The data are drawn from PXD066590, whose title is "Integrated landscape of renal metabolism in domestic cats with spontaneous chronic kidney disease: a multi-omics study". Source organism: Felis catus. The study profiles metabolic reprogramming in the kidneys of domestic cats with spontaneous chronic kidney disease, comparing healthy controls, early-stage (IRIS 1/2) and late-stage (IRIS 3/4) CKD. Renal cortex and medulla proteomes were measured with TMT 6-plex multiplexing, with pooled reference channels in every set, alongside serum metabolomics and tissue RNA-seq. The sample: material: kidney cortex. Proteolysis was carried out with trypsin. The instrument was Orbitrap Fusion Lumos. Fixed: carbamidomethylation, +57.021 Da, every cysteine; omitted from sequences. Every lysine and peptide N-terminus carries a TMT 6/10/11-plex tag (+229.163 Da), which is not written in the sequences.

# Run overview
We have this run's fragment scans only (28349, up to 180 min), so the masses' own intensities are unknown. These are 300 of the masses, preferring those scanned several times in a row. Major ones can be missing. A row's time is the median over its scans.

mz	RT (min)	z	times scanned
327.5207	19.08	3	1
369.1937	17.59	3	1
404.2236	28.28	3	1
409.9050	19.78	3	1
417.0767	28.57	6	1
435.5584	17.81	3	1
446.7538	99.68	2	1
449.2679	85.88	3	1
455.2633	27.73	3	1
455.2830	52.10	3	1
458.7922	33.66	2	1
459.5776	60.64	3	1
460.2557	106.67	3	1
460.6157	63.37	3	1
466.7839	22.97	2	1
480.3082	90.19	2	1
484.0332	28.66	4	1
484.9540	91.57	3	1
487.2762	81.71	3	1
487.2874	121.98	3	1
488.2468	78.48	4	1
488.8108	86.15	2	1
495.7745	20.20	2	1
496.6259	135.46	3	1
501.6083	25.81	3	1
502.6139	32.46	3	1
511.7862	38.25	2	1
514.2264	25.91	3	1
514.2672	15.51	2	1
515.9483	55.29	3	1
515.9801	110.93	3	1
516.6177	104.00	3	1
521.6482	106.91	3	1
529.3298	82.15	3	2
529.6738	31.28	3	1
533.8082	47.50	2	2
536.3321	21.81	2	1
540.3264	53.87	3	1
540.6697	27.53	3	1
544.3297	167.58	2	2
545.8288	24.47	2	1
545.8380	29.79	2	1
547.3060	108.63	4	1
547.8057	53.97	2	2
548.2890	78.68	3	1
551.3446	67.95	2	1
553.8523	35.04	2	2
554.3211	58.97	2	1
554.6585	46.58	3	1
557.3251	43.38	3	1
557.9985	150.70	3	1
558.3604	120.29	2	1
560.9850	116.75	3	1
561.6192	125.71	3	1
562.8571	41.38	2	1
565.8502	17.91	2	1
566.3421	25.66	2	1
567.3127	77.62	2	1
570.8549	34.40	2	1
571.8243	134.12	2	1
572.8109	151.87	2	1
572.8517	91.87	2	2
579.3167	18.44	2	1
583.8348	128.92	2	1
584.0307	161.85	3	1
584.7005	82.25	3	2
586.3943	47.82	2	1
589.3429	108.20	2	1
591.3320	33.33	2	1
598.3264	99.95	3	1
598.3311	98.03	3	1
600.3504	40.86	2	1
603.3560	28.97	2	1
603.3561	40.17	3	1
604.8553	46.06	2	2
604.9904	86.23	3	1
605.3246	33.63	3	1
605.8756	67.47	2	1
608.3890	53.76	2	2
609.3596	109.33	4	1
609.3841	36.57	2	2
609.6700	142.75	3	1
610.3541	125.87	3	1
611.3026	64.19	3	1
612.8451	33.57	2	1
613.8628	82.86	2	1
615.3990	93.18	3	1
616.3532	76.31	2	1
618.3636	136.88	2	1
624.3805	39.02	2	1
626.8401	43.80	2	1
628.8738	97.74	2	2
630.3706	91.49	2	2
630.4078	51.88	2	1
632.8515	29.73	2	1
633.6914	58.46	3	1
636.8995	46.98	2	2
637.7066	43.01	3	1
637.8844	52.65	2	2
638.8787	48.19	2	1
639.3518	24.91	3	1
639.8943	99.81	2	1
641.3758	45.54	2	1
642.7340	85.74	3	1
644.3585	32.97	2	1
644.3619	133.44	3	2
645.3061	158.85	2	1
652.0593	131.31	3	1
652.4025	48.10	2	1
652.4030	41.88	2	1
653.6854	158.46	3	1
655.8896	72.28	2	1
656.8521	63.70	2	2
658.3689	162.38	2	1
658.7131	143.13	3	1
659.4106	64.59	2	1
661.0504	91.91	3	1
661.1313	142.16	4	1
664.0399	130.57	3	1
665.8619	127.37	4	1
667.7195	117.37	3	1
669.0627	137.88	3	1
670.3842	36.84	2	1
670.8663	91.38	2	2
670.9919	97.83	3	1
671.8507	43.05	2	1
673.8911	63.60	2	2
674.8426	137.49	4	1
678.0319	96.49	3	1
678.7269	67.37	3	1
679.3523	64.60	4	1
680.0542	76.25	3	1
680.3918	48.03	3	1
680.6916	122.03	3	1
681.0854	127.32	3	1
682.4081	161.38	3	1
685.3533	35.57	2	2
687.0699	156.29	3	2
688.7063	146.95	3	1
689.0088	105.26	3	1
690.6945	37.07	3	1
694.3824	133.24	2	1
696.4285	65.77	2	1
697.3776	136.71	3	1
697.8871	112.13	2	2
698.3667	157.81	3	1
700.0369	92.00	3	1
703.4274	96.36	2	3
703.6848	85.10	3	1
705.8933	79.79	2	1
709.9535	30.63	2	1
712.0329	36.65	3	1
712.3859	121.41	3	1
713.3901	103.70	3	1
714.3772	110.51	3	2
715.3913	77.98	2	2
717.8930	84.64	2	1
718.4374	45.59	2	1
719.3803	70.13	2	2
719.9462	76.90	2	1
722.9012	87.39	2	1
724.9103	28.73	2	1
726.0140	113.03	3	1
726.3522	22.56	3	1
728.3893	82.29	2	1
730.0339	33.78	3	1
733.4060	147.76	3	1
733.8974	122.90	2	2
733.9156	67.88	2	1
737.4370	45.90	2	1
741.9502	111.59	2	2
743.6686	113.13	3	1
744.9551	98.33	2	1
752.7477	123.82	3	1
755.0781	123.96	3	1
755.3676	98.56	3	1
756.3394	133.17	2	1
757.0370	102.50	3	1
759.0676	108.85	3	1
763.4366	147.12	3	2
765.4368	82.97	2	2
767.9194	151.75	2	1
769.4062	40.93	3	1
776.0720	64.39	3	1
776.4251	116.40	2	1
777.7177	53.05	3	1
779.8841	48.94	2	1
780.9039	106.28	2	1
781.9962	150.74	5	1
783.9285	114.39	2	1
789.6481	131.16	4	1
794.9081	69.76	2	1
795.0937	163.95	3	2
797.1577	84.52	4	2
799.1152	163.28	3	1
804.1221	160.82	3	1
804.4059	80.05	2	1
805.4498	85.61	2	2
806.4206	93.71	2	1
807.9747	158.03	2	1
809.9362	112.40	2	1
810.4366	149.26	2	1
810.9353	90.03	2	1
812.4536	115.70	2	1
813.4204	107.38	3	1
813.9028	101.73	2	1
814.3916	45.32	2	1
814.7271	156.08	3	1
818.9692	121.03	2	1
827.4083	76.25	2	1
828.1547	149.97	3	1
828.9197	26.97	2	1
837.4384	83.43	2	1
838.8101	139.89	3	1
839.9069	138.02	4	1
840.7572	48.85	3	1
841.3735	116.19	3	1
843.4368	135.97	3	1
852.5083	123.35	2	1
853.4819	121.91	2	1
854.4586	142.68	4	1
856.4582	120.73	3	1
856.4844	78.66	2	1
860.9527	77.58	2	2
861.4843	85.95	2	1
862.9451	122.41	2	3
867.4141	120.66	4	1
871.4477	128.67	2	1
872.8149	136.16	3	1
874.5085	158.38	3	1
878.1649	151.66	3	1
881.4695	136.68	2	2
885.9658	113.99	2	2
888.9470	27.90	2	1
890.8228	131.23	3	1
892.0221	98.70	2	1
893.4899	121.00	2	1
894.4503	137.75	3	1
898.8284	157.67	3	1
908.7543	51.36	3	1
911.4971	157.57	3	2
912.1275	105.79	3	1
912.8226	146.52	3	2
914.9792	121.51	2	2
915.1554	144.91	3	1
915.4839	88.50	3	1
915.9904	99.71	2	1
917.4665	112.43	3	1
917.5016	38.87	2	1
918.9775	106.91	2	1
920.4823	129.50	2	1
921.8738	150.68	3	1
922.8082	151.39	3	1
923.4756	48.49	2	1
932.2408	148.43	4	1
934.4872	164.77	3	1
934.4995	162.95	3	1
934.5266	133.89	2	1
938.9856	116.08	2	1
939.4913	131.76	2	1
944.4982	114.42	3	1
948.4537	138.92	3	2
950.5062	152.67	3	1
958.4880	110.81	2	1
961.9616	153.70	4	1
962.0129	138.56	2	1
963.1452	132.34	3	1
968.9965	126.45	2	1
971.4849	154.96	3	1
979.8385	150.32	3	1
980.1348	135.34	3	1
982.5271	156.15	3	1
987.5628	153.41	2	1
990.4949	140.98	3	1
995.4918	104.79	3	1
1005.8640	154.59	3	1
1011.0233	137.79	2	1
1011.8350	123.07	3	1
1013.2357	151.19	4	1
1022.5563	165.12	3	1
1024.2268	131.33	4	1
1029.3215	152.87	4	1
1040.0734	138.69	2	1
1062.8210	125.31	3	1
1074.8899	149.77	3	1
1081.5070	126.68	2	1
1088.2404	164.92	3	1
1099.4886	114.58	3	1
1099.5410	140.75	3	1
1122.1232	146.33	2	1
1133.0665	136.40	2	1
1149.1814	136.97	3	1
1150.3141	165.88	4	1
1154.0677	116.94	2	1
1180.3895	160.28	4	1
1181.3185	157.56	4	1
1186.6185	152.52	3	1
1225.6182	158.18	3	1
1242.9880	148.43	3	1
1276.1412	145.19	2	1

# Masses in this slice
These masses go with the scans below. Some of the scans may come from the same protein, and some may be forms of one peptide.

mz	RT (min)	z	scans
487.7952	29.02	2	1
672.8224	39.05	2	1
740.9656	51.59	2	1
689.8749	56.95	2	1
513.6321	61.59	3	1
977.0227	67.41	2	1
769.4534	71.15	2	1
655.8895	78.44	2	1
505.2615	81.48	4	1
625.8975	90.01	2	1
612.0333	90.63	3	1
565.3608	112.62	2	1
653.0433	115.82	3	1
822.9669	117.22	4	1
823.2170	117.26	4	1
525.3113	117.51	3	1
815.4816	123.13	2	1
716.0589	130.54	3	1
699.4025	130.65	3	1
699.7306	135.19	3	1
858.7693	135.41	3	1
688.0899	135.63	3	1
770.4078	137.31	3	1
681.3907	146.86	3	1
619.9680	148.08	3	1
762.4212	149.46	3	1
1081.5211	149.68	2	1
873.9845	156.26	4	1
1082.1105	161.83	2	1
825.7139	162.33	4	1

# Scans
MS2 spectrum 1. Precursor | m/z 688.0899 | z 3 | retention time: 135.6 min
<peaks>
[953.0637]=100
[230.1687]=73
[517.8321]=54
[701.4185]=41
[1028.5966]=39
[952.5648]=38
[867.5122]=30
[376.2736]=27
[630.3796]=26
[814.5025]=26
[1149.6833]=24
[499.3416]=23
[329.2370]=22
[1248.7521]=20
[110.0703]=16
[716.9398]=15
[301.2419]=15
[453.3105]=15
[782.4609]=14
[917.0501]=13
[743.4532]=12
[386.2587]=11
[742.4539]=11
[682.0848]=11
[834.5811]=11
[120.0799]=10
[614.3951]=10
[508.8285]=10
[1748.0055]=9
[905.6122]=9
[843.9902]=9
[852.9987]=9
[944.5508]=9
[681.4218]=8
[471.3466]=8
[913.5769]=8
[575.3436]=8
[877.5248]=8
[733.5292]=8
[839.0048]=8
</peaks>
Assignments: 376.2736 -> y1 +K | 733.5292 -> y2 +K | 834.5811 -> y3 +T | 905.6122 -> y4 +A | 453.3105 -> y4++ | 517.8321 -> y5++ +E | 1149.6833 -> y6 +D | 575.3436 -> y6++ | 1248.7521 -> y7 +V | 681.4218 -> y8++ +I | 716.9398 -> y9++ +A | 782.4609 -> y10++ +M | 839.0048 -> y11++ +L | 867.5122 -> y12++ +G | 329.2370 -> b1 +V | 386.2587 -> b2 +G | 499.3416 -> b3 +L | 630.3796 -> b4 +M | 701.4185 -> b5 +A | 814.5025 -> b6 +I | 913.5769 -> b7 +V | 1028.5966 -> b8 +D | 843.9902 -> b12++ | 508.8285 -> y5-H2O++ | 301.2419 -> a1 | 471.3466 -> a3 | 682.0848 -> parent-H2O+++ | 230.1687 -> intact tag
Possible sequences: {"VGLMAIVDEATKK": "99%"}

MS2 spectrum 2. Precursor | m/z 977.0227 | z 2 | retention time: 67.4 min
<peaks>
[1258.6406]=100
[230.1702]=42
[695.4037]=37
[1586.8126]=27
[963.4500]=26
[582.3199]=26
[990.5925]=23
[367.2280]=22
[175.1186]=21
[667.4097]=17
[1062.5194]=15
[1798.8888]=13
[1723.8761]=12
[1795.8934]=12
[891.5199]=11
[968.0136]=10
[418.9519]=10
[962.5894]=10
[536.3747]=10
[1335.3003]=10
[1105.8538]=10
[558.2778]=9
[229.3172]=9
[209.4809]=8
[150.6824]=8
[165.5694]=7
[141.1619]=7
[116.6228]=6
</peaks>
Assignments: 175.1186 -> y1 +R | 963.4500 -> y8 | 1062.5194 -> y9 +V | 1258.6406 -> y11 +PV | 1586.8126 -> y15 | 367.2280 -> b1 +H | 582.3199 -> b4 +GGT | 695.4037 -> b5 +I | 891.5199 -> b7 +PV | 990.5925 -> b8 +V | 667.4097 -> a5 | 968.0136 -> parent-H2O++ | 230.1702 -> intact tag
Possible sequences: {"HGGTIPVVPTAEFQDR": "90%"}

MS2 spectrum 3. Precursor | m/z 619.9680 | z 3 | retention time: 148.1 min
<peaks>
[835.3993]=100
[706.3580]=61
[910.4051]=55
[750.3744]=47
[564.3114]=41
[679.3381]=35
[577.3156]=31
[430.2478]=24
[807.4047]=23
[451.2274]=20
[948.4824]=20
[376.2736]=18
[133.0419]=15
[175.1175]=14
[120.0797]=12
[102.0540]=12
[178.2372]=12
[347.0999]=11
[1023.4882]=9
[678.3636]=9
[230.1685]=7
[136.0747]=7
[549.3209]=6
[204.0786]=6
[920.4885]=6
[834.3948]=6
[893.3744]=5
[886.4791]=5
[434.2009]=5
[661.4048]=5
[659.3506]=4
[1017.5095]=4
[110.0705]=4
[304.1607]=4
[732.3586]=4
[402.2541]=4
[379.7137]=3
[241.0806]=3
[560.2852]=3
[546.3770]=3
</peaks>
Assignments: 175.1175 -> y1 +R | 304.1607 -> y2 +E | 451.2274 -> y3 +F | 564.3114 -> y4 +L | 679.3381 -> y5 +D | 750.3744 -> y6 +A | 910.4051 -> y7 +C | 1023.4882 -> y8 +L | 430.2478 -> b2 +AE | 577.3156 -> b3 +F | 706.3580 -> b4 +E | 835.3993 -> b5 +E | 948.4824 -> b6 +L | 434.2009 -> y3-NH3 | 732.3586 -> y6-H2O | 893.3744 -> y7-NH3 | 402.2541 -> a2 | 549.3209 -> a3 | 678.3636 -> a4 | 807.4047 -> a5 | 920.4885 -> a6 | 347.0999 -> int(CAD) | 102.0540 -> imm E | 120.0797 -> imm F | 133.0419 -> imm C(cam) | 230.1685 -> intact tag
Possible sequences: {"AEFEELCADLFER": "99%"}
Looks chimeric with: DSQVVQVVLDGLK [z=3] - 376.2736 -> y1 | 546.3770 -> y3 | 560.2852 -> b3 | 659.3506 -> b4 | 661.4048 -> y4 | 886.4791 -> b6

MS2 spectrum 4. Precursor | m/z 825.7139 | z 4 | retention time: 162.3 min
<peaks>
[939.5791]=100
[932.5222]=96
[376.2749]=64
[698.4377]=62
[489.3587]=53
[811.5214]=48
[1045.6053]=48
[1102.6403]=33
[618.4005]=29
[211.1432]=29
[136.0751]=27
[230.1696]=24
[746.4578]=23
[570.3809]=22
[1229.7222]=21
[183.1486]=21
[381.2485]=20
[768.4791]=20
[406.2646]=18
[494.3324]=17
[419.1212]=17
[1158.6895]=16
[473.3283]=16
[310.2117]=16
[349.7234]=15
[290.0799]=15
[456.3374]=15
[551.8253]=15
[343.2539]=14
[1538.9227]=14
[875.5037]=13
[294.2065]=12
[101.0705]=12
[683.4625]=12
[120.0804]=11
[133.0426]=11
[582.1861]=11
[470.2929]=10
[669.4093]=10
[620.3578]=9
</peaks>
Assignments: 376.2749 -> y1 +K | 489.3587 -> y2 +L | 618.4005 -> y3 +E | 746.4578 -> y4 +Q | 875.5037 -> y5 +E | 932.5222 -> y6 +G | 1045.6053 -> y7 +I | 1158.6895 -> y8 +I | 1229.7222 -> y9 +A | 1538.9227 -> y12 +PLV | 343.2539 -> b1 +L | 456.3374 -> b2 +L | 570.3809 -> b3 +N | 698.4377 -> b4 +Q | 811.5214 -> b5 +L | 939.5791 -> b6 +Q | 1102.6403 -> b7 +Y | 183.1486 -> int(IP-CO) | 211.1432 -> int(IP) | 290.0799 -> int(CE) | 310.2117 -> int(PLV) | 381.2485 -> int(GIPL) | 419.1212 -> int(CEE) | 494.3324 -> int(PLVAI) | 582.1861 -> int(YCEE) | 101.0705 -> imm Q | 133.0426 -> imm C(cam) | 136.0751 -> imm Y | 230.1696 -> intact tag
Possible sequences: {"LLNQLQYCEEAGIPLVAIIGEQELK": "99%"}

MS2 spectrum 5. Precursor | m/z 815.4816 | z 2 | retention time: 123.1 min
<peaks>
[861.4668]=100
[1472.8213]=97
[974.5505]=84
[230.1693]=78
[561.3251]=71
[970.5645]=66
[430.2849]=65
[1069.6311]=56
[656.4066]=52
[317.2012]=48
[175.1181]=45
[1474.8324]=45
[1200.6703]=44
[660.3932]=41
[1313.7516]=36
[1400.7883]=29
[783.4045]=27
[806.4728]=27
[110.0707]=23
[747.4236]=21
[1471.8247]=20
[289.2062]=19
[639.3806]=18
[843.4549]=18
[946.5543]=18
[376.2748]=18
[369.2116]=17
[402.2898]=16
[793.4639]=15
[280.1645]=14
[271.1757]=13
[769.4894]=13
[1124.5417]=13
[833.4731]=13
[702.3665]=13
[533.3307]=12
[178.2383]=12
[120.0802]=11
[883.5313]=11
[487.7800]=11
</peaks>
Assignments: 175.1181 -> y1 +R | 656.4066 -> y6 | 769.4894 -> y7 +I | 883.5313 -> y8 +N | 970.5645 -> y9 +S | 1069.6311 -> y10 +V | 1200.6703 -> y11 +M | 1313.7516 -> y12 +L | 317.2012 -> b1 +S | 430.2849 -> b2 +L | 561.3251 -> b3 +M | 660.3932 -> b4 +V | 747.4236 -> b5 +S | 861.4668 -> b6 +N | 974.5505 -> b7 +I | 271.1757 -> y2-NH3 | 639.3806 -> y6-NH3 | 843.4549 -> b6-H2O | 289.2062 -> a1 | 402.2898 -> a2 | 533.3307 -> a3 | 833.4731 -> a6 | 946.5543 -> a7 | 806.4728 -> parent-H2O++ | 369.2116 -> int(PVTA) | 230.1693 -> intact tag
Possible sequences: {"SLMVSNIPVTAIR": "99%"}

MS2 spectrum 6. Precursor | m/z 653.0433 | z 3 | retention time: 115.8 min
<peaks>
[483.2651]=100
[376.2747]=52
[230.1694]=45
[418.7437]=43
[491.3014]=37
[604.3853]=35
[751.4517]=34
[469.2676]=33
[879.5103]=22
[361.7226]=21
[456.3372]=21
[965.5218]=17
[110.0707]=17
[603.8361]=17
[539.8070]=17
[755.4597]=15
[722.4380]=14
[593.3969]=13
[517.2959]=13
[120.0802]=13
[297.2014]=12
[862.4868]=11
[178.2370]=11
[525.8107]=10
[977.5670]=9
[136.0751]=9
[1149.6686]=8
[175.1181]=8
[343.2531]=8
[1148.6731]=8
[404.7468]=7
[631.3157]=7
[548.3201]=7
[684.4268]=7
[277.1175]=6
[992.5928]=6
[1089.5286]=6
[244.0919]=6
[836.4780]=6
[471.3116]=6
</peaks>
Assignments: 376.2747 -> y1 +K | 491.3014 -> y2 +D | 604.3853 -> y3 +L | 751.4517 -> y4 +F | 879.5103 -> y5 +Q | 992.5928 -> y6 +I | 343.2531 -> b1 +L | 456.3372 -> b2 +L | 593.3969 -> b3 +H | 297.2014 -> b3++ | 722.4380 -> b4 +E | 361.7226 -> b4++ | 836.4780 -> b5 +N | 418.7437 -> b5++ | 965.5218 -> b6 +E | 483.2651 -> b6++ | 539.8070 -> b7++ +I | 603.8361 -> b8++ +Q | 862.4868 -> y5-NH3 | 244.0919 -> int(EN) | 110.0707 -> imm H | 120.0802 -> imm F | 230.1694 -> intact tag
Possible sequences: {"LLHENEIQFLDK": "99%"}

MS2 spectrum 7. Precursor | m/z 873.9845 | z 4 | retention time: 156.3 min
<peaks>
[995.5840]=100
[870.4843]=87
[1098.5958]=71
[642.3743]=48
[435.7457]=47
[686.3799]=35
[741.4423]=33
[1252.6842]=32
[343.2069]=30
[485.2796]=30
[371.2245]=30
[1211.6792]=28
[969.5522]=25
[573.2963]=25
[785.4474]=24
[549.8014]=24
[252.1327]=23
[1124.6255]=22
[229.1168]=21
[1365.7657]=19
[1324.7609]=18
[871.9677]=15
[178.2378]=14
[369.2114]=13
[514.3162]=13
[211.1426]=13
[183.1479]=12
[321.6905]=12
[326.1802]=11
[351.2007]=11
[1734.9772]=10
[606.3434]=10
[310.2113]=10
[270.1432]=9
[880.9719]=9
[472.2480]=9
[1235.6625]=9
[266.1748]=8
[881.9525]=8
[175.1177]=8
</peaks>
Assignments: 175.1177 -> y1 +R | 343.2069 -> y3 +PA | 472.2480 -> y4 +E | 573.2963 -> y5 +T | 686.3799 -> y6 +L | 785.4474 -> y7 +V | 995.5840 -> y9 +PL | 1124.6255 -> y10 +E | 1252.6842 -> y11 +Q | 1365.7657 -> y12 +I | 514.3162 -> b3 +VGQ | 642.3743 -> b4 +Q | 741.4423 -> b5 +V | 870.4843 -> b6 +E | 969.5522 -> b7 +V | 1098.5958 -> b8 +E | 1211.6792 -> b9 +L | 1324.7609 -> b10 +L | 326.1802 -> y3-NH3 | 1235.6625 -> y11-NH3 | 183.1479 -> int(PL-CO) | 211.1426 -> int(PL) | 229.1168 -> int(VE) | 252.1327 -> int(PAT-H2O) | 270.1432 -> int(PAT) | 310.2113 -> int(PLV) | 369.2114 -> int(PATV)
Possible sequences: {"VGQQVEVELLGTNYPATVIQEPLVLTEPAR": "99%"}

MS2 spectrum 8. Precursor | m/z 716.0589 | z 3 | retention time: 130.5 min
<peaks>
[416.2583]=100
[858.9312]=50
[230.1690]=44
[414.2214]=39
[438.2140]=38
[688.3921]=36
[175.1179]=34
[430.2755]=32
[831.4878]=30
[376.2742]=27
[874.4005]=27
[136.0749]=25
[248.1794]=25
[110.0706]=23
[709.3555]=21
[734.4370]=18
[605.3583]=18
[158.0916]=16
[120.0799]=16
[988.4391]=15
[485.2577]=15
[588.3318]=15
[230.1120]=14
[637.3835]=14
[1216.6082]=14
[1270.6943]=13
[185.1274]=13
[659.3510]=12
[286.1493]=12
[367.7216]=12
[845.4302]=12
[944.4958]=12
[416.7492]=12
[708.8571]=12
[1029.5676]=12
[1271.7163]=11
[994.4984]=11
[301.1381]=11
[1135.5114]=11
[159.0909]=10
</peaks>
Assignments: 376.2742 -> y1 +K | 637.3835 -> y4 +GFG | 734.4370 -> y5 +P | 367.7216 -> y5++ | 831.4878 -> y6 +P | 659.3510 -> b4 | 845.4302 -> b5 +W | 944.4958 -> b6 +V | 1216.6082 -> b9 +TNG | 120.0799 -> imm F | 159.0909 -> imm W | 230.1690 -> intact tag
Possible sequences: {"VQDSWVTNGVPPGFGK": "99%"}

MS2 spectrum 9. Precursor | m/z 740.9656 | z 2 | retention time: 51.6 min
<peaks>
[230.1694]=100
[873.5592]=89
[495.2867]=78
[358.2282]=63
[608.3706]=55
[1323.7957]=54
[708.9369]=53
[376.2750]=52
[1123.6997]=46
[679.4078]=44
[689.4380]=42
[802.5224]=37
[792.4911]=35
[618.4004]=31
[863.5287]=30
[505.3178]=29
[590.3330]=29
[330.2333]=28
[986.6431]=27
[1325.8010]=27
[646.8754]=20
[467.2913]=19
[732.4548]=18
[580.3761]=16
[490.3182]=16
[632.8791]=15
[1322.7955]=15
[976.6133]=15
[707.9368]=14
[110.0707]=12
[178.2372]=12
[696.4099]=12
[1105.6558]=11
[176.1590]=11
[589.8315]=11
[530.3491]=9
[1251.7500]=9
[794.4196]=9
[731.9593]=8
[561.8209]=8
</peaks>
Assignments: 376.2750 -> y1 +K | 505.3178 -> y2 +E | 618.4004 -> y3 +L | 689.4380 -> y4 +A | 802.5224 -> y5 +L | 873.5592 -> y6 +A | 986.6431 -> y7 +I | 1123.6997 -> y8 +H | 358.2282 -> b1 +Q | 495.2867 -> b2 +H | 608.3706 -> b3 +I | 679.4078 -> b4 +A | 792.4911 -> b5 +L | 863.5287 -> b6 +A | 976.6133 -> b7 +L | 1105.6558 -> b8 +E | 330.2333 -> a1 | 467.2913 -> a2 | 580.3761 -> a3 | 731.9593 -> parent-H2O++ | 732.4548 -> parent-NH3++ | 110.0707 -> imm H | 230.1694 -> intact tag
Possible sequences: {"QHIALALEK": "99%"}

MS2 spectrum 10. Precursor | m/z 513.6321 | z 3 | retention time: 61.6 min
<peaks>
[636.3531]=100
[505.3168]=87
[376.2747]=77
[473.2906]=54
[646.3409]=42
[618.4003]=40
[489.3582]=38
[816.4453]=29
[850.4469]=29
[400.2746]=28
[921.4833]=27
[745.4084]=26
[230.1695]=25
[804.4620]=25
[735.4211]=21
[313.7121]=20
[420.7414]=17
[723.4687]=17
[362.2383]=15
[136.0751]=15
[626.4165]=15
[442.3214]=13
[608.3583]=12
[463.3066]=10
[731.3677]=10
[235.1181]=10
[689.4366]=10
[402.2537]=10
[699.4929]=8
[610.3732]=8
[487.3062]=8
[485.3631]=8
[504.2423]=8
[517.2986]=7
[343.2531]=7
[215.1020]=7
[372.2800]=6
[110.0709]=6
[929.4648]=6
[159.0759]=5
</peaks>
Assignments: 376.2747 -> y1 +K | 505.3168 -> y2 +E | 618.4003 -> y3 +I | 689.4366 -> y4 +A | 804.4620 -> y5 +N(deam) | 402.2537 -> b2 +TA | 473.2906 -> b3 +A | 636.3531 -> b4 +Y | 735.4211 -> b5 +V | 850.4469 -> b6 +N(deam) | 921.4833 -> b7 +A | 487.3062 -> y2-H2O | 608.3583 -> a4 | 215.1020 -> int(VN(deam)) | 136.0751 -> imm Y | 230.1695 -> intact tag
Possible sequences: {"TAAYVN(deam)AIEK": "99%"}

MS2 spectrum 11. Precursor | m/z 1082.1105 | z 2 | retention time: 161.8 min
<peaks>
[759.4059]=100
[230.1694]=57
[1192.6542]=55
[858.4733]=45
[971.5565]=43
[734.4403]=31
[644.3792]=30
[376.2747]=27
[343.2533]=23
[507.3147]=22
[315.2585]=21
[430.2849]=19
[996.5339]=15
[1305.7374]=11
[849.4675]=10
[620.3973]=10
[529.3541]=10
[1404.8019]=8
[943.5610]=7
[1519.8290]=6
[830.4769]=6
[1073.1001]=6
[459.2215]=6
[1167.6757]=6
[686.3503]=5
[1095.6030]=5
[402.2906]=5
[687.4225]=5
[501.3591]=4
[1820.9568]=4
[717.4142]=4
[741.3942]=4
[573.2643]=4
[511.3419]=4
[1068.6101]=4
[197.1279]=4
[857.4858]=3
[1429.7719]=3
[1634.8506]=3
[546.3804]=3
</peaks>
Assignments: 376.2747 -> y1 +K | 507.3147 -> y2 +M | 620.3973 -> y3 +L | 734.4403 -> y4 +N | 849.4675 -> y5 +D | 996.5339 -> y6 +F | 1095.6030 -> y7 +V | 1192.6542 -> y8 +P | 1305.7374 -> y9 +L | 1404.8019 -> y10 +V | 1519.8290 -> y11 +D | 1634.8506 -> y12 +D | 1820.9568 -> y14 +SV | 343.2533 -> b1 +I | 430.2849 -> b2 +S | 529.3541 -> b3 +V | 644.3792 -> b4 +D | 759.4059 -> b5 +D | 858.4733 -> b6 +V | 971.5565 -> b7 +L | 1068.6101 -> b8 +P | 1167.6757 -> b9 +V | 1429.7719 -> b11 +FD | 717.4142 -> y4-NH3 | 511.3419 -> b3-H2O | 741.3942 -> b5-H2O | 315.2585 -> a1 | 402.2906 -> a2 | 501.3591 -> a3 | 830.4769 -> a6 | 943.5610 -> a7 | 1073.1001 -> parent-H2O++ | 197.1279 -> int(PV) | 459.2215 -> int(PVFD) | 573.2643 -> int(PVFDN) | 686.3503 -> int(PVFDNL) | 230.1694 -> intact tag
Possible sequences: {"ISVDDVLPVFDNLMK": "99%"}

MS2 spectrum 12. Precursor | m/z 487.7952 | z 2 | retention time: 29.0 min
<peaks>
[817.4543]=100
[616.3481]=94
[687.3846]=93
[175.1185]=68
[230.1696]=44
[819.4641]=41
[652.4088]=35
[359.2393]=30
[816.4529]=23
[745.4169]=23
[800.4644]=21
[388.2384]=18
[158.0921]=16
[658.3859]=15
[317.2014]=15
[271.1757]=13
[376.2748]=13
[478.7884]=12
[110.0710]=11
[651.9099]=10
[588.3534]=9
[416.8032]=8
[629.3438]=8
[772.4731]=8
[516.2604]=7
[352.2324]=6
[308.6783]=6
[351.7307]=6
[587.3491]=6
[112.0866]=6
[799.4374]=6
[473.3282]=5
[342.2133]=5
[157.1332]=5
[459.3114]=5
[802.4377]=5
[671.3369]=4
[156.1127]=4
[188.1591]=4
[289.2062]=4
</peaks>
Assignments: 175.1185 -> y1 +R | 359.2393 -> y3 +AL | 587.3491 -> y5 +VE | 658.3859 -> y6 +A | 317.2014 -> b1 +S | 388.2384 -> b2 +A | 616.3481 -> b4 +VE | 687.3846 -> b5 +A | 800.4644 -> b6 +L | 158.0921 -> y1-NH3 | 271.1757 -> y2-NH3 | 342.2133 -> y3-NH3 | 289.2062 -> a1 | 459.3114 -> a3 | 588.3534 -> a4 | 772.4731 -> a6 | 478.7884 -> parent-H2O++ | 112.0866 -> imm R-NH3 | 230.1696 -> intact tag
Possible sequences: {"SAVEALR": "30%", "SAVEAIR": "30%"}
The sequence fits with Ile and with Leu.

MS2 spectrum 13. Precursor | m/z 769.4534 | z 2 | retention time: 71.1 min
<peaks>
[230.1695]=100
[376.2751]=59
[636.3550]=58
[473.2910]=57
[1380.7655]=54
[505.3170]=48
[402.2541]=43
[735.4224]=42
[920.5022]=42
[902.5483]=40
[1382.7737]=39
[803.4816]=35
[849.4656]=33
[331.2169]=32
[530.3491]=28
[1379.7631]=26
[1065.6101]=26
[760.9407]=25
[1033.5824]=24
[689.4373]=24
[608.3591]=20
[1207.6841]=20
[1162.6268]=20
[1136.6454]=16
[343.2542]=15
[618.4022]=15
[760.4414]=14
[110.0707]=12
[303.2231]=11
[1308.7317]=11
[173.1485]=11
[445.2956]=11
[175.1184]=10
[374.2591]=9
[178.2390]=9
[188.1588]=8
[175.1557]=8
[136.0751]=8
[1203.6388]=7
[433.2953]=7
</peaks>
Compared with scan 10, the neutral mass is about 0.98 Da lighter. Recurring here: scan 10's b2, b3, b4, b5, y1, y2, y3 and y4. Moved by the same mass: that scan's b6 to 849.4656, b7 to 920.5022, y5 to 803.4816.
Assignments: 376.2751 -> y1 +K | 505.3170 -> y2 +E | 618.4022 -> y3 +I | 689.4373 -> y4 +A | 803.4816 -> y5 +N | 902.5483 -> y6 +V | 1065.6101 -> y7 +Y | 1136.6454 -> y8 +A | 1207.6841 -> y9 +A | 331.2169 -> b1 +T | 402.2541 -> b2 +A | 473.2910 -> b3 +A | 636.3550 -> b4 +Y | 735.4224 -> b5 +V | 849.4656 -> b6 +N | 920.5022 -> b7 +A | 1033.5824 -> b8 +I | 1162.6268 -> b9 +E | 303.2231 -> a1 | 374.2591 -> a2 | 445.2956 -> a3 | 608.3591 -> a4 | 760.4414 -> parent-H2O++ | 760.9407 -> parent-NH3++ | 136.0751 -> imm Y | 230.1695 -> intact tag
Possible sequences: {"TAAYVNAIEK": "99%"}

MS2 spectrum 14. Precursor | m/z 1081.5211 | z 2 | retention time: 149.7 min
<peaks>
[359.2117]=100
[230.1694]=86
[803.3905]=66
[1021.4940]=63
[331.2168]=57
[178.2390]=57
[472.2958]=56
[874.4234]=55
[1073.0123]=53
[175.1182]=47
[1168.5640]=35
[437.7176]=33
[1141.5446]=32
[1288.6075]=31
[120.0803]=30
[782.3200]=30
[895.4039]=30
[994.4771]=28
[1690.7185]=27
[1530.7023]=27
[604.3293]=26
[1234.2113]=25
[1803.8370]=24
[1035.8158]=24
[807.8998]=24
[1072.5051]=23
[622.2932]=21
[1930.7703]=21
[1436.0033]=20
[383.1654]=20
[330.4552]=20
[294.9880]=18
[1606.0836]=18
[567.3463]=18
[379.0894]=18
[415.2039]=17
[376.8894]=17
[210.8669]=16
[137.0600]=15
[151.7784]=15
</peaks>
Assignments: 175.1182 -> y1 +R | 622.2932 -> y5 | 782.3200 -> y6 +C | 895.4039 -> y7 +L | 994.4771 -> y8 +V | 1141.5446 -> y9 +F | 1288.6075 -> y10 +F | 1530.7023 -> y13 +GNA | 1803.8370 -> y15 +LC | 359.2117 -> b1 +E | 472.2958 -> b2 +L | 803.3905 -> b5 +CGN | 874.4234 -> b6 +A | 1021.4940 -> b7 +F | 1168.5640 -> b8 +F | 331.2168 -> a1 | 604.3293 -> a3 | 1072.5051 -> parent-H2O++ | 1073.0123 -> parent-NH3++ | 120.0803 -> imm F | 230.1694 -> intact tag
Possible sequences: {"ELCGNAFFVLCGFNER": "99%"}

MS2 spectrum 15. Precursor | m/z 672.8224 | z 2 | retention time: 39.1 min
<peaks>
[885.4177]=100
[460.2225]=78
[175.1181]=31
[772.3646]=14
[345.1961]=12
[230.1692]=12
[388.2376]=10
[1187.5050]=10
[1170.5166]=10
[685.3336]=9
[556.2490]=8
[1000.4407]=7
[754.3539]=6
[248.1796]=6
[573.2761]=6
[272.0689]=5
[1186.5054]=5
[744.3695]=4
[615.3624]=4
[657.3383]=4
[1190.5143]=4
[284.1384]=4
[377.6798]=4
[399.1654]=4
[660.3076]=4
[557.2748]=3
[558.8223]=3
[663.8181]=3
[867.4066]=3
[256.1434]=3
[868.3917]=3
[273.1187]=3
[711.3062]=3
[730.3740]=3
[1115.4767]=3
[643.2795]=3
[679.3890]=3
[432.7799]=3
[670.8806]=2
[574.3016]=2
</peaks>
Assignments: 175.1181 -> y1 +R | 573.2761 -> y4 +PWD | 660.3076 -> y5 +S | 885.4177 -> y7 +PQ | 1000.4407 -> y8 +D | 345.1961 -> b1 +D | 460.2225 -> b2 +D | 557.2748 -> b3 +P | 685.3336 -> b4 +Q | 772.3646 -> b5 +S | 1170.5166 -> b8 +PWD | 273.1187 -> y2-NH3 | 556.2490 -> y4-NH3 | 643.2795 -> y5-NH3 | 867.4066 -> y7-H2O | 868.3917 -> y7-NH3 | 754.3539 -> b5-H2O | 657.3383 -> a4 | 744.3695 -> a5 | 663.8181 -> parent-H2O++ | 256.1434 -> int(PW-CO) | 284.1384 -> int(PW) | 399.1654 -> int(PWD) | 711.3062 -> int(PQSPWD) | 230.1692 -> intact tag
Possible sequences: {"DDPQSPWDR": "99%"}

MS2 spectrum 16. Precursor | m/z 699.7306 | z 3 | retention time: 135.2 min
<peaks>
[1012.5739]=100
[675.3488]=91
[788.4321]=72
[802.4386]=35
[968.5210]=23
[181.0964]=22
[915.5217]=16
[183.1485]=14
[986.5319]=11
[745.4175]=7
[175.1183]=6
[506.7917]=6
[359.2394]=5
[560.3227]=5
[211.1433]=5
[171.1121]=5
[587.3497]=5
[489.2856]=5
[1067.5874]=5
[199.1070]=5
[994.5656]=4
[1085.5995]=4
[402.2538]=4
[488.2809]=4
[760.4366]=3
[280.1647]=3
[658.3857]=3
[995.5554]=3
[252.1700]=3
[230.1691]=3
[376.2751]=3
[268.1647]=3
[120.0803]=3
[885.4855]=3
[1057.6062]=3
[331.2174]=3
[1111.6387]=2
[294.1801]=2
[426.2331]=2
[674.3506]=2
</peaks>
Assignments: 175.1183 -> y1 +R | 359.2394 -> y3 +AI | 488.2809 -> y4 +E | 587.3497 -> y5 +V | 294.1801 -> y5++ | 658.3857 -> y6 +A | 745.4175 -> y7 +S | 802.4386 -> y8 +G | 915.5217 -> y9 +L | 1012.5739 -> y10 +P | 506.7917 -> y10++ | 1111.6387 -> y11 +V | 331.2174 -> b1 +T | 402.2538 -> b2 +A | 489.2856 -> b3 +S | 560.3227 -> b4 +A | 675.3488 -> b5 +D | 788.4321 -> b6 +L | 885.4855 -> b7 +P | 986.5319 -> b8 +T | 1085.5995 -> b9 +V | 994.5656 -> y10-H2O | 995.5554 -> y10-NH3 | 968.5210 -> b8-H2O | 1067.5874 -> b9-H2O | 760.4366 -> a6 | 1057.6062 -> a9 | 171.1121 -> int(LG) | 181.0964 -> int(PT-H2O) | 183.1485 -> int(LP-CO) | 199.1070 -> int(PT) | 211.1433 -> int(LP) | 268.1647 -> int(PLG) | 426.2331 -> int(PLGSA) | 230.1691 -> intact tag
Possible sequences: {"TASADLPTVPLGSAVEAIR": "99%"}

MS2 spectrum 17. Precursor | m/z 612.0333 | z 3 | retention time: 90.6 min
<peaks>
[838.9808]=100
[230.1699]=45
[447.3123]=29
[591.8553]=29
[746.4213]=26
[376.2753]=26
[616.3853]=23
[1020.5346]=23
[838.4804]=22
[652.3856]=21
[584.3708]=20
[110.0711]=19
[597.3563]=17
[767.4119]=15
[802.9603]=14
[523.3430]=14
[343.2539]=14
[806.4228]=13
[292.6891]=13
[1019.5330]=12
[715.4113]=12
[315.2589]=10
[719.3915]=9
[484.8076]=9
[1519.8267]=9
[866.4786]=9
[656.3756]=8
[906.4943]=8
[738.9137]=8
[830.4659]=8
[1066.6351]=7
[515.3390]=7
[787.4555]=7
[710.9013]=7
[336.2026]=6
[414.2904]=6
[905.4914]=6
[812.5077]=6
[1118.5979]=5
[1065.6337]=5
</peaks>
Assignments: 376.2753 -> y1 +K | 523.3430 -> y2 +F | 652.3856 -> y3 +E | 767.4119 -> y4 +D | 866.4786 -> y5 +V | 710.9013 -> y10++ | 746.4213 -> y11++ +A | 343.2539 -> b1 +I | 414.2904 -> b2 +A | 515.3390 -> b3 +T | 616.3853 -> b4 +T | 812.5077 -> b6 +PV | 484.8076 -> b7++ +R | 591.8553 -> b9++ +VD | 656.3756 -> b10++ +E | 315.2589 -> a1 | 230.1699 -> intact tag
Possible sequences: {"IATTPVRVDEFK": "99%"}

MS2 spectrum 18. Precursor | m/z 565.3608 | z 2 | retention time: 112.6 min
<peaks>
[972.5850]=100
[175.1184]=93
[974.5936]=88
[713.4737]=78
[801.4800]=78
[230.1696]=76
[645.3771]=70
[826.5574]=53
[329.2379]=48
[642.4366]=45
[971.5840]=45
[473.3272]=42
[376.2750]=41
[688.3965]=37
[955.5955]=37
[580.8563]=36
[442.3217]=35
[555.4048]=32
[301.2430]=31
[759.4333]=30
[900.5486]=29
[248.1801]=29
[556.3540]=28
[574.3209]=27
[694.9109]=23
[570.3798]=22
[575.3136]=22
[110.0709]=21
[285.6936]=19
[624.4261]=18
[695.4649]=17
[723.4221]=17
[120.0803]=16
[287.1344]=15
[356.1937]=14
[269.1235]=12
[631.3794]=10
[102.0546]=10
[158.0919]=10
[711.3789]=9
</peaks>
Assignments: 175.1184 -> y1 +R | 575.3136 -> y5 | 688.3965 -> y6 +L | 801.4800 -> y7 +L | 329.2379 -> b1 +V | 442.3217 -> b2 +L | 555.4048 -> b3 +L | 642.4366 -> b4 +S | 713.4737 -> b5 +A | 826.5574 -> b6 +L | 955.5955 -> b7 +E | 158.0919 -> y1-NH3 | 287.1344 -> y2-NH3 | 624.4261 -> b4-H2O | 695.4649 -> b5-H2O | 301.2430 -> a1 | 556.3540 -> parent-H2O++ | 102.0546 -> imm E | 230.1696 -> intact tag
Possible sequences: {"VLLSALER": "99%"}

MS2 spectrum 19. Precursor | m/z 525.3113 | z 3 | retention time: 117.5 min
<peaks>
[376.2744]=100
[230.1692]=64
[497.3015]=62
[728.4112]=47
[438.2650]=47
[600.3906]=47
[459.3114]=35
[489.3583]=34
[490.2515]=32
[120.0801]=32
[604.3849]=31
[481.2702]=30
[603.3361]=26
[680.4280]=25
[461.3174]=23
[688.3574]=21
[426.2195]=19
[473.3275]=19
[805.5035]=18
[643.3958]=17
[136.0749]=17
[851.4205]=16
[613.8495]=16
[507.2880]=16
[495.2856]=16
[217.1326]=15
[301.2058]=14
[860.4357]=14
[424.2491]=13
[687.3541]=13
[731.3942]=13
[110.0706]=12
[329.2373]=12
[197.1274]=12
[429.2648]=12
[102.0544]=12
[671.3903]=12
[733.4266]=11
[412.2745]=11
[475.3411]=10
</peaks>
Assignments: 376.2744 -> y1 +K | 489.3583 -> y2 +L | 604.3849 -> y3 +D | 733.4266 -> y4 +E | 429.2648 -> b2 +QA | 671.3903 -> b4 +LE | 728.4112 -> b5 +G | 643.3958 -> a4 | 102.0544 -> imm E | 230.1692 -> intact tag
Possible sequences: {"QALEGLEDLK": "98%"}

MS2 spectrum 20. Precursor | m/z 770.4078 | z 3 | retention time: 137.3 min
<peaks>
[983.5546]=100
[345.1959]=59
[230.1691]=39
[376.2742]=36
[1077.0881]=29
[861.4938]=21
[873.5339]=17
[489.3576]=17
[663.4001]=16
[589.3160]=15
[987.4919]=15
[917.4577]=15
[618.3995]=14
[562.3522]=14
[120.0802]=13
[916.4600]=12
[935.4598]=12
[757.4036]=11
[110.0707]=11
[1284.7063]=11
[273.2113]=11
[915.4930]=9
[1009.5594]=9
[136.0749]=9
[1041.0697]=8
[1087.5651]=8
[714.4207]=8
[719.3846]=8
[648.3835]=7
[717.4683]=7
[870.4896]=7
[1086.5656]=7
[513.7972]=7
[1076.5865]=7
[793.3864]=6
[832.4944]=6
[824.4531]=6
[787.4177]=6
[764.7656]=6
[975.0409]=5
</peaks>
Assignments: 376.2742 -> y1 +K | 489.3576 -> y2 +I | 618.3995 -> y3 +E | 717.4683 -> y4 +V | 832.4944 -> y5 +D | 787.4177 -> b4 | 916.4600 -> b5 +E | 987.4919 -> b6 +A | 1086.5656 -> b7 +V | 136.0749 -> imm Y | 230.1691 -> intact tag | 1087.5651 -> b7 M+1
Possible sequences: {"WIEEEAVNGGYDVEIK": "99%"}
Looks chimeric with: DPFPALRPEANPLTWK [z=3] - 562.3522 -> y2 | 589.3160 -> b3 | 663.4001 -> y3 | 757.4036 -> b5 | 870.4896 -> b6 | 873.5339 -> y5 | 1284.7063 -> y9

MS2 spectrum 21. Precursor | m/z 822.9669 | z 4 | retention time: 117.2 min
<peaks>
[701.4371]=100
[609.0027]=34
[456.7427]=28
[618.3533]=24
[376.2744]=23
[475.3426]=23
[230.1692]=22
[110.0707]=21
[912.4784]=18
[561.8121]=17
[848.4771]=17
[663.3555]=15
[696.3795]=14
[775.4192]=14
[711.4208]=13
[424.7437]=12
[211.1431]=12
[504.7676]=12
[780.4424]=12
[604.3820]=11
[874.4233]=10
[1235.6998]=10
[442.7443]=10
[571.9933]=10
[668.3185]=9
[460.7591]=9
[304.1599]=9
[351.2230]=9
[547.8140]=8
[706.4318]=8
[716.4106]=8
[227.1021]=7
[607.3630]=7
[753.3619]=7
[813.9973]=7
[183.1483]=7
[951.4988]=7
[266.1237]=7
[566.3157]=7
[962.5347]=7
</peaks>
Assignments: 376.2744 -> y1 +K | 475.3426 -> y2 +V | 604.3820 -> y3 +E | 701.4371 -> y4 +P | 351.2230 -> y4++ | 775.4192 -> b5 | 912.4784 -> b6 +H | 456.7427 -> b6++ | 561.8121 -> b8++ +PL | 1235.6998 -> b9 +I | 618.3533 -> b9++ | 716.4106 -> b11++ +PV | 780.4424 -> b12++ +Q | 566.3157 -> b13+++ +H | 609.0027 -> b14+++ +Q | 663.3555 -> b15+++ +Y | 696.3795 -> b16+++ +V | 711.4208 -> b5-CH4SO | 848.4771 -> b6-CH4SO | 183.1483 -> int(PL-CO) | 211.1431 -> int(PL) | 227.1021 -> int(PE) | 266.1237 -> int(QH) | 753.3619 -> int(PVQHQY) | 110.0707 -> imm H | 230.1692 -> intact tag
Possible sequences: {"M(ox)VGLEHPLIPVQHQYVVTSTIPEVK": "99%"}

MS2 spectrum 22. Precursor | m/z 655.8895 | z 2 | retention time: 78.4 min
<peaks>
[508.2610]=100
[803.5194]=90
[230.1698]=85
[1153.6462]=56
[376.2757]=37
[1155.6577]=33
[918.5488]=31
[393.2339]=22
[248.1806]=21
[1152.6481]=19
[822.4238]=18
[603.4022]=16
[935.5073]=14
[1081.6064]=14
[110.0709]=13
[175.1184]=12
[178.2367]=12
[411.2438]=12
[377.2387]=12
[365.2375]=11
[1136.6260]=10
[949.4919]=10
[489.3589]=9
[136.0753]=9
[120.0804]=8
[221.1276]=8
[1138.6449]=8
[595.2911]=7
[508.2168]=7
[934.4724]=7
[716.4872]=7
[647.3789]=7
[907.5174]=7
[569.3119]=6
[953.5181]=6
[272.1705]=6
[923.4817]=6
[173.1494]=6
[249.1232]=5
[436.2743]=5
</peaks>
Assignments: 376.2757 -> y1 +K | 489.3589 -> y2 +L | 603.4022 -> y3 +N | 716.4872 -> y4 +L | 803.5194 -> y5 +S | 918.5488 -> y6 +N(deam) | 393.2339 -> b1 +Y | 508.2610 -> b2 +N(deam) | 595.2911 -> b3 +S | 822.4238 -> b5 +LN | 935.5073 -> b6 +L | 365.2375 -> a1 | 647.3789 -> parent-NH3++ | 136.0753 -> imm Y | 230.1698 -> intact tag
Possible sequences: {"YN(deam)SLNLK": "99%"}

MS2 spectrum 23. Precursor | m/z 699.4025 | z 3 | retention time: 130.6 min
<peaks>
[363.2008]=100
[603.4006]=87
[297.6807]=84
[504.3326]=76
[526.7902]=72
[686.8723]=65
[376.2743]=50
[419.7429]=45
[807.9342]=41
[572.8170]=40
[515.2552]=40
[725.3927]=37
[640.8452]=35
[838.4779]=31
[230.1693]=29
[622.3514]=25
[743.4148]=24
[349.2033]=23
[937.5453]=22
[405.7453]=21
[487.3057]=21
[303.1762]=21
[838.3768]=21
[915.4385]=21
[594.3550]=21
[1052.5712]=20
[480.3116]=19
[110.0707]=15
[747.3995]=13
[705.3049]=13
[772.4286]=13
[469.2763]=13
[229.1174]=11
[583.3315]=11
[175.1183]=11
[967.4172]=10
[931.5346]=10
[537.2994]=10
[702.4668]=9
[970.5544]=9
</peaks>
Assignments: 376.2743 -> y1 +K | 504.3326 -> y2 +Q | 603.4006 -> y3 +V | 702.4668 -> y4 +V | 931.5346 -> y6 +DN | 480.3116 -> b2 +LH | 594.3550 -> b3 +N | 297.6807 -> b3++ | 725.3927 -> b4 +M | 363.2008 -> b4++ | 838.4779 -> b5 +I | 419.7429 -> b5++ | 937.5453 -> b6 +V | 469.2763 -> b6++ | 1052.5712 -> b7 +D | 526.7902 -> b7++ | 583.3315 -> b8++ +L | 640.8452 -> b9++ +D | 747.3995 -> b11++ +NV | 487.3057 -> y2-NH3 | 743.4148 -> y11-NH3++ | 229.1174 -> int(DL) | 110.0707 -> imm H | 230.1693 -> intact tag
Possible sequences: {"LHNMIVDLDNVVQK": "99%"}
Looks chimeric with: RDVQTPFAVELEVLEGHEPDAGR [z=4] - 175.1183 -> y1 | 303.1762 -> y3 | 515.2552 -> y5 | 838.3768 -> y8 | 967.4172 -> y9

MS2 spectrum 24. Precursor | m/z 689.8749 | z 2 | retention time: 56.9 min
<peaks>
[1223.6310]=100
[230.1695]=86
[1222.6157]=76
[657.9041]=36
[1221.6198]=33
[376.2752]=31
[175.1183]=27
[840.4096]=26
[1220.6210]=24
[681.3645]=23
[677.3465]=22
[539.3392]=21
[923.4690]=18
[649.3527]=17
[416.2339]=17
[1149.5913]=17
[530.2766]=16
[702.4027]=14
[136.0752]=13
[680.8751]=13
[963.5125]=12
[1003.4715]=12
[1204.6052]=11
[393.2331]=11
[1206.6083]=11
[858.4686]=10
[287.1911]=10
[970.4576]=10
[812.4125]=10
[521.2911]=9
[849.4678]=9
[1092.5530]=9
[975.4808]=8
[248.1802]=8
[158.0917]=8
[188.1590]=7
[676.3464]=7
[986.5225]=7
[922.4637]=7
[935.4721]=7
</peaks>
Assignments: 376.2752 -> y1 +K | 539.3392 -> y2 +Y | 702.4027 -> y3 +Y | 849.4678 -> y4 +F | 963.5125 -> y5 +N | 1092.5530 -> y6 +E | 287.1911 -> b1 +G | 416.2339 -> b2 +E | 530.2766 -> b3 +N | 677.3465 -> b4 +F | 840.4096 -> b5 +Y | 1003.4715 -> b6 +Y | 649.3527 -> a4 | 812.4125 -> a5 | 975.4808 -> a6 | 681.3645 -> parent-NH3++ | 136.0752 -> imm Y | 230.1695 -> intact tag
Possible sequences: {"GENFYYK": "99%"}

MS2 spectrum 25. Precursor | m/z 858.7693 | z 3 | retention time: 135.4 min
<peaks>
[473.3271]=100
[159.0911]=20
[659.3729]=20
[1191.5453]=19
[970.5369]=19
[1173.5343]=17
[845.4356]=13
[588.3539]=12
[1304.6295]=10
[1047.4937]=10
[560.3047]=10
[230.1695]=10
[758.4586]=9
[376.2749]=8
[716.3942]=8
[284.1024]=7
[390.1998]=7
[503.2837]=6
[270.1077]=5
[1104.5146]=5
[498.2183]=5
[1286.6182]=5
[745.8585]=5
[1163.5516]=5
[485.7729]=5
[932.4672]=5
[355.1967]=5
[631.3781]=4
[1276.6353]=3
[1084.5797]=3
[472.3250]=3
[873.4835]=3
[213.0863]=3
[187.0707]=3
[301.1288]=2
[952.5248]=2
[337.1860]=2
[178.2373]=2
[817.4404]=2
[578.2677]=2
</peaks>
Assignments: 376.2749 -> y1 +K | 473.3271 -> y2 +P | 588.3539 -> y3 +D | 758.4586 -> y5 +GI | 873.4835 -> y6 +D | 970.5369 -> y7 +P | 485.7729 -> y7++ | 1084.5797 -> y8 +N | 390.1998 -> b1 +C | 503.2837 -> b2 +I | 560.3047 -> b3 +G | 659.3729 -> b4 +V | 716.3942 -> b5 +G | 845.4356 -> b6 +E | 932.4672 -> b7 +S | 1047.4937 -> b8 +D | 1104.5146 -> b9 +G | 1191.5453 -> b10 +S | 1304.6295 -> b11 +I | 952.5248 -> y7-H2O | 1173.5343 -> b10-H2O | 1286.6182 -> b11-H2O | 631.3781 -> a4 | 817.4404 -> a6 | 1163.5516 -> a10 | 1276.6353 -> a11 | 187.0707 -> int(GE) | 213.0863 -> int(PD) | 270.1077 -> int(PDG) | 301.1288 -> int(WN) | 498.2183 -> int(PDGID) | 159.0911 -> imm W | 230.1695 -> intact tag
Possible sequences: {"CIGVGESDGSIWNPDGIDPK": "99%"}

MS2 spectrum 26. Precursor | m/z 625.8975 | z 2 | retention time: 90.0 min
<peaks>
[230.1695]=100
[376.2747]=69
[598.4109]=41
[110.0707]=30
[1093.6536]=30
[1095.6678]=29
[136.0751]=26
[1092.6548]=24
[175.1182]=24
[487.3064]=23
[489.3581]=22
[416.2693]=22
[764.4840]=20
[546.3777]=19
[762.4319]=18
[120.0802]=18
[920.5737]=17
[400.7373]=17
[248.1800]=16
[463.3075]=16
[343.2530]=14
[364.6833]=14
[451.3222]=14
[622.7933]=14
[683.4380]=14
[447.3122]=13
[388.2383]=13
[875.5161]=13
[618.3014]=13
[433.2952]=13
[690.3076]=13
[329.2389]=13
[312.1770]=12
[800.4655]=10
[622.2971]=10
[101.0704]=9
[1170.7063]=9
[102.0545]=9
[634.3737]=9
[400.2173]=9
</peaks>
Assignments: 376.2747 -> y1 +K | 489.3581 -> y2 +L | 764.4840 -> y4 +FQ | 920.5737 -> y6 +GV | 388.2383 -> b2 +TG | 487.3064 -> b3 +V | 634.3737 -> b4 +F | 762.4319 -> b5 +Q | 875.5161 -> b6 +L | 101.0704 -> imm Q | 120.0802 -> imm F | 230.1695 -> intact tag
Possible sequences: {"TGVFQLK": "99%"}

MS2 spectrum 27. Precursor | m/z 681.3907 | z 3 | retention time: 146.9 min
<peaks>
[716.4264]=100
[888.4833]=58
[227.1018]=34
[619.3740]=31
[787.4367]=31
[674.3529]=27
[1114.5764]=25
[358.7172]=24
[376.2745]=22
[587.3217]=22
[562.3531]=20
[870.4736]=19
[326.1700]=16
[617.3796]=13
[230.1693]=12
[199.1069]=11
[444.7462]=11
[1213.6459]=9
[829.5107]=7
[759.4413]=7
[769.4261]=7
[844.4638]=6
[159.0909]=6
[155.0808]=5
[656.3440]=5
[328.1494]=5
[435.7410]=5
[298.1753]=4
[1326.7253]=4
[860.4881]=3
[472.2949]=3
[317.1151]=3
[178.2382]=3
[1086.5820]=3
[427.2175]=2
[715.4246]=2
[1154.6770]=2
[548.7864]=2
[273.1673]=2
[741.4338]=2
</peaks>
Assignments: 376.2745 -> y1 +K | 562.3531 -> y2 +W | 619.3740 -> y3 +G | 716.4264 -> y4 +P | 358.7172 -> y4++ | 829.5107 -> y5 +L | 1154.6770 -> y8 +PEV | 472.2949 -> b2 +EL | 587.3217 -> b3 +D | 674.3529 -> b4 +S | 787.4367 -> b5 +I | 888.4833 -> b6 +T | 1114.5764 -> b8 +PE | 1213.6459 -> b9 +V | 1326.7253 -> b10 +L | 273.1673 -> y2-NH3++ | 656.3440 -> b4-H2O | 769.4261 -> b5-H2O | 870.4736 -> b6-H2O | 759.4413 -> a5 | 860.4881 -> a6 | 1086.5820 -> a8 | 155.0808 -> int(PG) | 199.1069 -> int(TP) | 227.1018 -> int(PE) | 326.1700 -> int(PEV) | 328.1494 -> int(TPE) | 427.2175 -> int(TPEV) | 159.0909 -> imm W | 230.1693 -> intact tag
Possible sequences: {"ELDSITPEVLPGWK": "99%"}

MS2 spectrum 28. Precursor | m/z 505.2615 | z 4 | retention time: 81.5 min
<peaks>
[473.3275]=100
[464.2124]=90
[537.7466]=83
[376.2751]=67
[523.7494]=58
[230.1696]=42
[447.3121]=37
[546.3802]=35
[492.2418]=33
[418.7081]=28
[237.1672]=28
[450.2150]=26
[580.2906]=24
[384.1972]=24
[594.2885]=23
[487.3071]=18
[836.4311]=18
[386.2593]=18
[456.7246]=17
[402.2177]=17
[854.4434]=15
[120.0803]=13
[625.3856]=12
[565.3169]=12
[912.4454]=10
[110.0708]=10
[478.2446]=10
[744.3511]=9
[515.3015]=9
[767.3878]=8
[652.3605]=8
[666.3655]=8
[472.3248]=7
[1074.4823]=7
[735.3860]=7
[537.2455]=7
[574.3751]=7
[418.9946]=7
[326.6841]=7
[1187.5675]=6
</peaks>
Assignments: 376.2751 -> y1 +K | 473.3275 -> y2 +P | 237.1672 -> y2++ | 574.3751 -> y3 +T | 402.2177 -> b2 +GD | 515.3015 -> b3 +L | 652.3605 -> b4 +H | 326.6841 -> b4++ | 767.3878 -> b5 +D | 384.1972 -> b5++ | 464.2124 -> b6++ +C | 1074.4823 -> b7 +F | 537.7466 -> b7++ | 1187.5675 -> b8 +I | 594.2885 -> b8++ | 487.3071 -> a3 | 110.0708 -> imm H | 120.0803 -> imm F | 230.1696 -> intact tag
Possible sequences: {"GDLHDCFIPCTPK": "99%"}

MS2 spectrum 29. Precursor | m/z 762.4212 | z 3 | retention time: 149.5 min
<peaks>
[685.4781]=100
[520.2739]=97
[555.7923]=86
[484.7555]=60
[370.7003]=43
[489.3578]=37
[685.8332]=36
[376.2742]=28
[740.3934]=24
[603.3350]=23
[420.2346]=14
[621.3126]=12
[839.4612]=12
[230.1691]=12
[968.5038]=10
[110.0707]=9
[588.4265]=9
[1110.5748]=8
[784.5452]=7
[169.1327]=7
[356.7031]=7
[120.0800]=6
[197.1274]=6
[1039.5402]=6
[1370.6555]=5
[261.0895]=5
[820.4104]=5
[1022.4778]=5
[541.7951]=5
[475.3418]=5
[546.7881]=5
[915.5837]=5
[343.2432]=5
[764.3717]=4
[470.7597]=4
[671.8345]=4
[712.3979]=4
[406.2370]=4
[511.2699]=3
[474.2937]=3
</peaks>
Assignments: 376.2742 -> y1 +K | 489.3578 -> y2 +L | 588.4265 -> y3 +V | 685.4781 -> y4 +P | 343.2432 -> y4++ | 784.5452 -> y5 +V | 915.5837 -> y6 +M | 474.2937 -> b2 +IM | 603.3350 -> b3 +E | 740.3934 -> b4 +H | 370.7003 -> b4++ | 839.4612 -> b5 +V | 420.2346 -> b5++ | 968.5038 -> b6 +E | 484.7555 -> b6++ | 1039.5402 -> b7 +A | 520.2739 -> b7++ | 1110.5748 -> b8 +A | 555.7923 -> b8++ | 621.3126 -> b9++ +M | 1370.6555 -> b10 +E | 685.8332 -> b10++ | 511.2699 -> b7-H2O++ | 546.7881 -> b8-H2O++ | 712.3979 -> a4 | 169.1327 -> int(VP-CO) | 197.1274 -> int(VP) | 261.0895 -> int(ME) | 110.0707 -> imm H | 230.1691 -> intact tag
Possible sequences: {"IMEHVEAAMEMVPVLK": "99%"}

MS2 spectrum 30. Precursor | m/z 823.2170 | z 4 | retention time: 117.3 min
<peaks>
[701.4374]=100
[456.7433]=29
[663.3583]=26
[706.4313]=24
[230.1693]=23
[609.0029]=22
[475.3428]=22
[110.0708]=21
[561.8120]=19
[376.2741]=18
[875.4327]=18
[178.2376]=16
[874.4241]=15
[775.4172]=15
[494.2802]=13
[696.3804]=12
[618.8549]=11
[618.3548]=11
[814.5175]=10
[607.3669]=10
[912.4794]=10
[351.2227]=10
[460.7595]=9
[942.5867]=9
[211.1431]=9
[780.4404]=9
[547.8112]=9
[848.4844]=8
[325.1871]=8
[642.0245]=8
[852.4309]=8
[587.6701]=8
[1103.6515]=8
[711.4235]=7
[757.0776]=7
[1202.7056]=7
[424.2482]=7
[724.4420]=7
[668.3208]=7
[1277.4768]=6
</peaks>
Assignments: 376.2741 -> y1 +K | 475.3428 -> y2 +V | 701.4374 -> y4 +PE | 351.2227 -> y4++ | 814.5175 -> y5 +I | 1103.6515 -> y8 +TST | 1202.7056 -> y9 +V | 775.4172 -> b5 | 912.4794 -> b6 +H | 456.7433 -> b6++ | 561.8120 -> b8++ +PL | 618.3548 -> b9++ +I | 780.4404 -> b12++ +PVQ | 609.0029 -> b14+++ +HQ | 663.3583 -> b15+++ +Y | 696.3804 -> b16+++ +V | 711.4235 -> b5-CH4SO | 848.4844 -> b6-CH4SO | 211.1431 -> int(PL) | 325.1871 -> int(PVQ) | 110.0708 -> imm H | 230.1693 -> intact tag | 618.8549 -> b9++ M+1
Possible sequences: {"M(ox)VGLEHPLIPVQHQYVVTSTIPEVK isolated at M+1": "99%"}

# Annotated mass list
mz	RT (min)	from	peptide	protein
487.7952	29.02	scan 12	SAVEALR (only a guess)	IMMT, if the peptide is right
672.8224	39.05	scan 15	DDPQSPWDR	APOA1
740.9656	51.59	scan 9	QHIALALEK	IMMT
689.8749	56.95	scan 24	GENFYYK	PAPLN
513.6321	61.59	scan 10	TAAYVN(deam)AIEK	GLUD1
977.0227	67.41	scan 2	HGGTIPVVPTAEFQDR	GLUD1
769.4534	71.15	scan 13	TAAYVNAIEK	GLUD1
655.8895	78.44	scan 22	YN(deam)SLNLK	MTHFD1
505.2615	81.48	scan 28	GDLHDCFIPCTPK	MTHFD1
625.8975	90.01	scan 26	TGVFQLK	LRRC57
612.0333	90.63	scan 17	IATTPVRVDEFK	DMGDH
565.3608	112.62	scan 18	VLLSALER	MTHFD1
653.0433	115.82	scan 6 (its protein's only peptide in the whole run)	LLHENEIQFLDK	FGL1 (rests on one peptide)
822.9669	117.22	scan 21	M(ox)VGLEHPLIPVQHQYVVTSTIPEVK	DMGDH
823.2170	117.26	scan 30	M(ox)VGLEHPLIPVQHQYVVTSTIPEVK isolated at M+1	DMGDH
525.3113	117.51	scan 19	QALEGLEDLK	HARS1
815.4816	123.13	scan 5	SLMVSNIPVTAIR	DMGDH
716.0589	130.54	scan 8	VQDSWVTNGVPPGFGK	DMGDH
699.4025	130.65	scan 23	LHNMIVDLDNVVQK	IMMT
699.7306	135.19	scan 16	TASADLPTVPLGSAVEAIR	IMMT
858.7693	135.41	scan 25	CIGVGESDGSIWNPDGIDPK	GLUD1
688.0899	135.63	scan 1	VGLMAIVDEATKK	APOA1
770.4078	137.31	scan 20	WIEEEAVNGGYDVEIK	DMGDH
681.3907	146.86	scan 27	ELDSITPEVLPGWK	IMMT
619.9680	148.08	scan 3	AEFEELCADLFER	HYOU1
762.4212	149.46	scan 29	IMEHVEAAMEMVPVLK	DMGDH
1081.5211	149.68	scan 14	ELCGNAFFVLCGFNER	LIPA
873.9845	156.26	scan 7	VGQQVEVELLGTNYPATVIQEPLVLTEPAR	DMGDH
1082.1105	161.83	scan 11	ISVDDVLPVFDNLMK	Cathepsin D (A0ABI7W5T3)
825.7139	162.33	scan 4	LLNQLQYCEEAGIPLVAIIGEQELK	HARS1

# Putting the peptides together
- Scans 1 and 15: 2 peptides of Apolipoprotein A-I (APOA1, A0ABI7YH13). These scans cover residues 75-83 and 300-312 of its 316 residues.
- Scans 2, 10, 13 and 25: 3 peptides of Glutamate dehydrogenase 1, mitochondrial (GLUD1, A0ABI7WMV6). These scans cover residues 334-353, 488-503 and 543-552 of its 565 residues.
- Scans 4 and 19: 2 peptides of Histidine--tRNA ligase, cytoplasmic (HARS1, A0ABI8AAL7). These scans cover residues 294-303 and 448-472 of its 509 residues.
- Scans 5, 7, 8, 17, 20, 21, 29 and 30: 7 peptides of Dimethylglycine dehydrogenase (DMGDH, A0ABI7YBQ1). These scans cover residues 135-146, 256-280, 318-333, 343-358, 604-619, 659-671 and 823-852 of its 864 residues.
- Scans 9, 16, 23 and 27: 4 peptides of MICOS complex subunit MIC60 (IMMT, A0ABI7VZU1). These scans cover residues 330-343, 371-384, 427-435 and 581-599 of its 757 residues. Scan 12 may belong here too.
- Scans 18, 22 and 28: 3 peptides of C-1-tetrahydrofolate synthase, cytoplasmic (MTHFD1, A0ABI8A560). These scans cover residues 138-150, 307-313 and 355-362 of its 935 residues.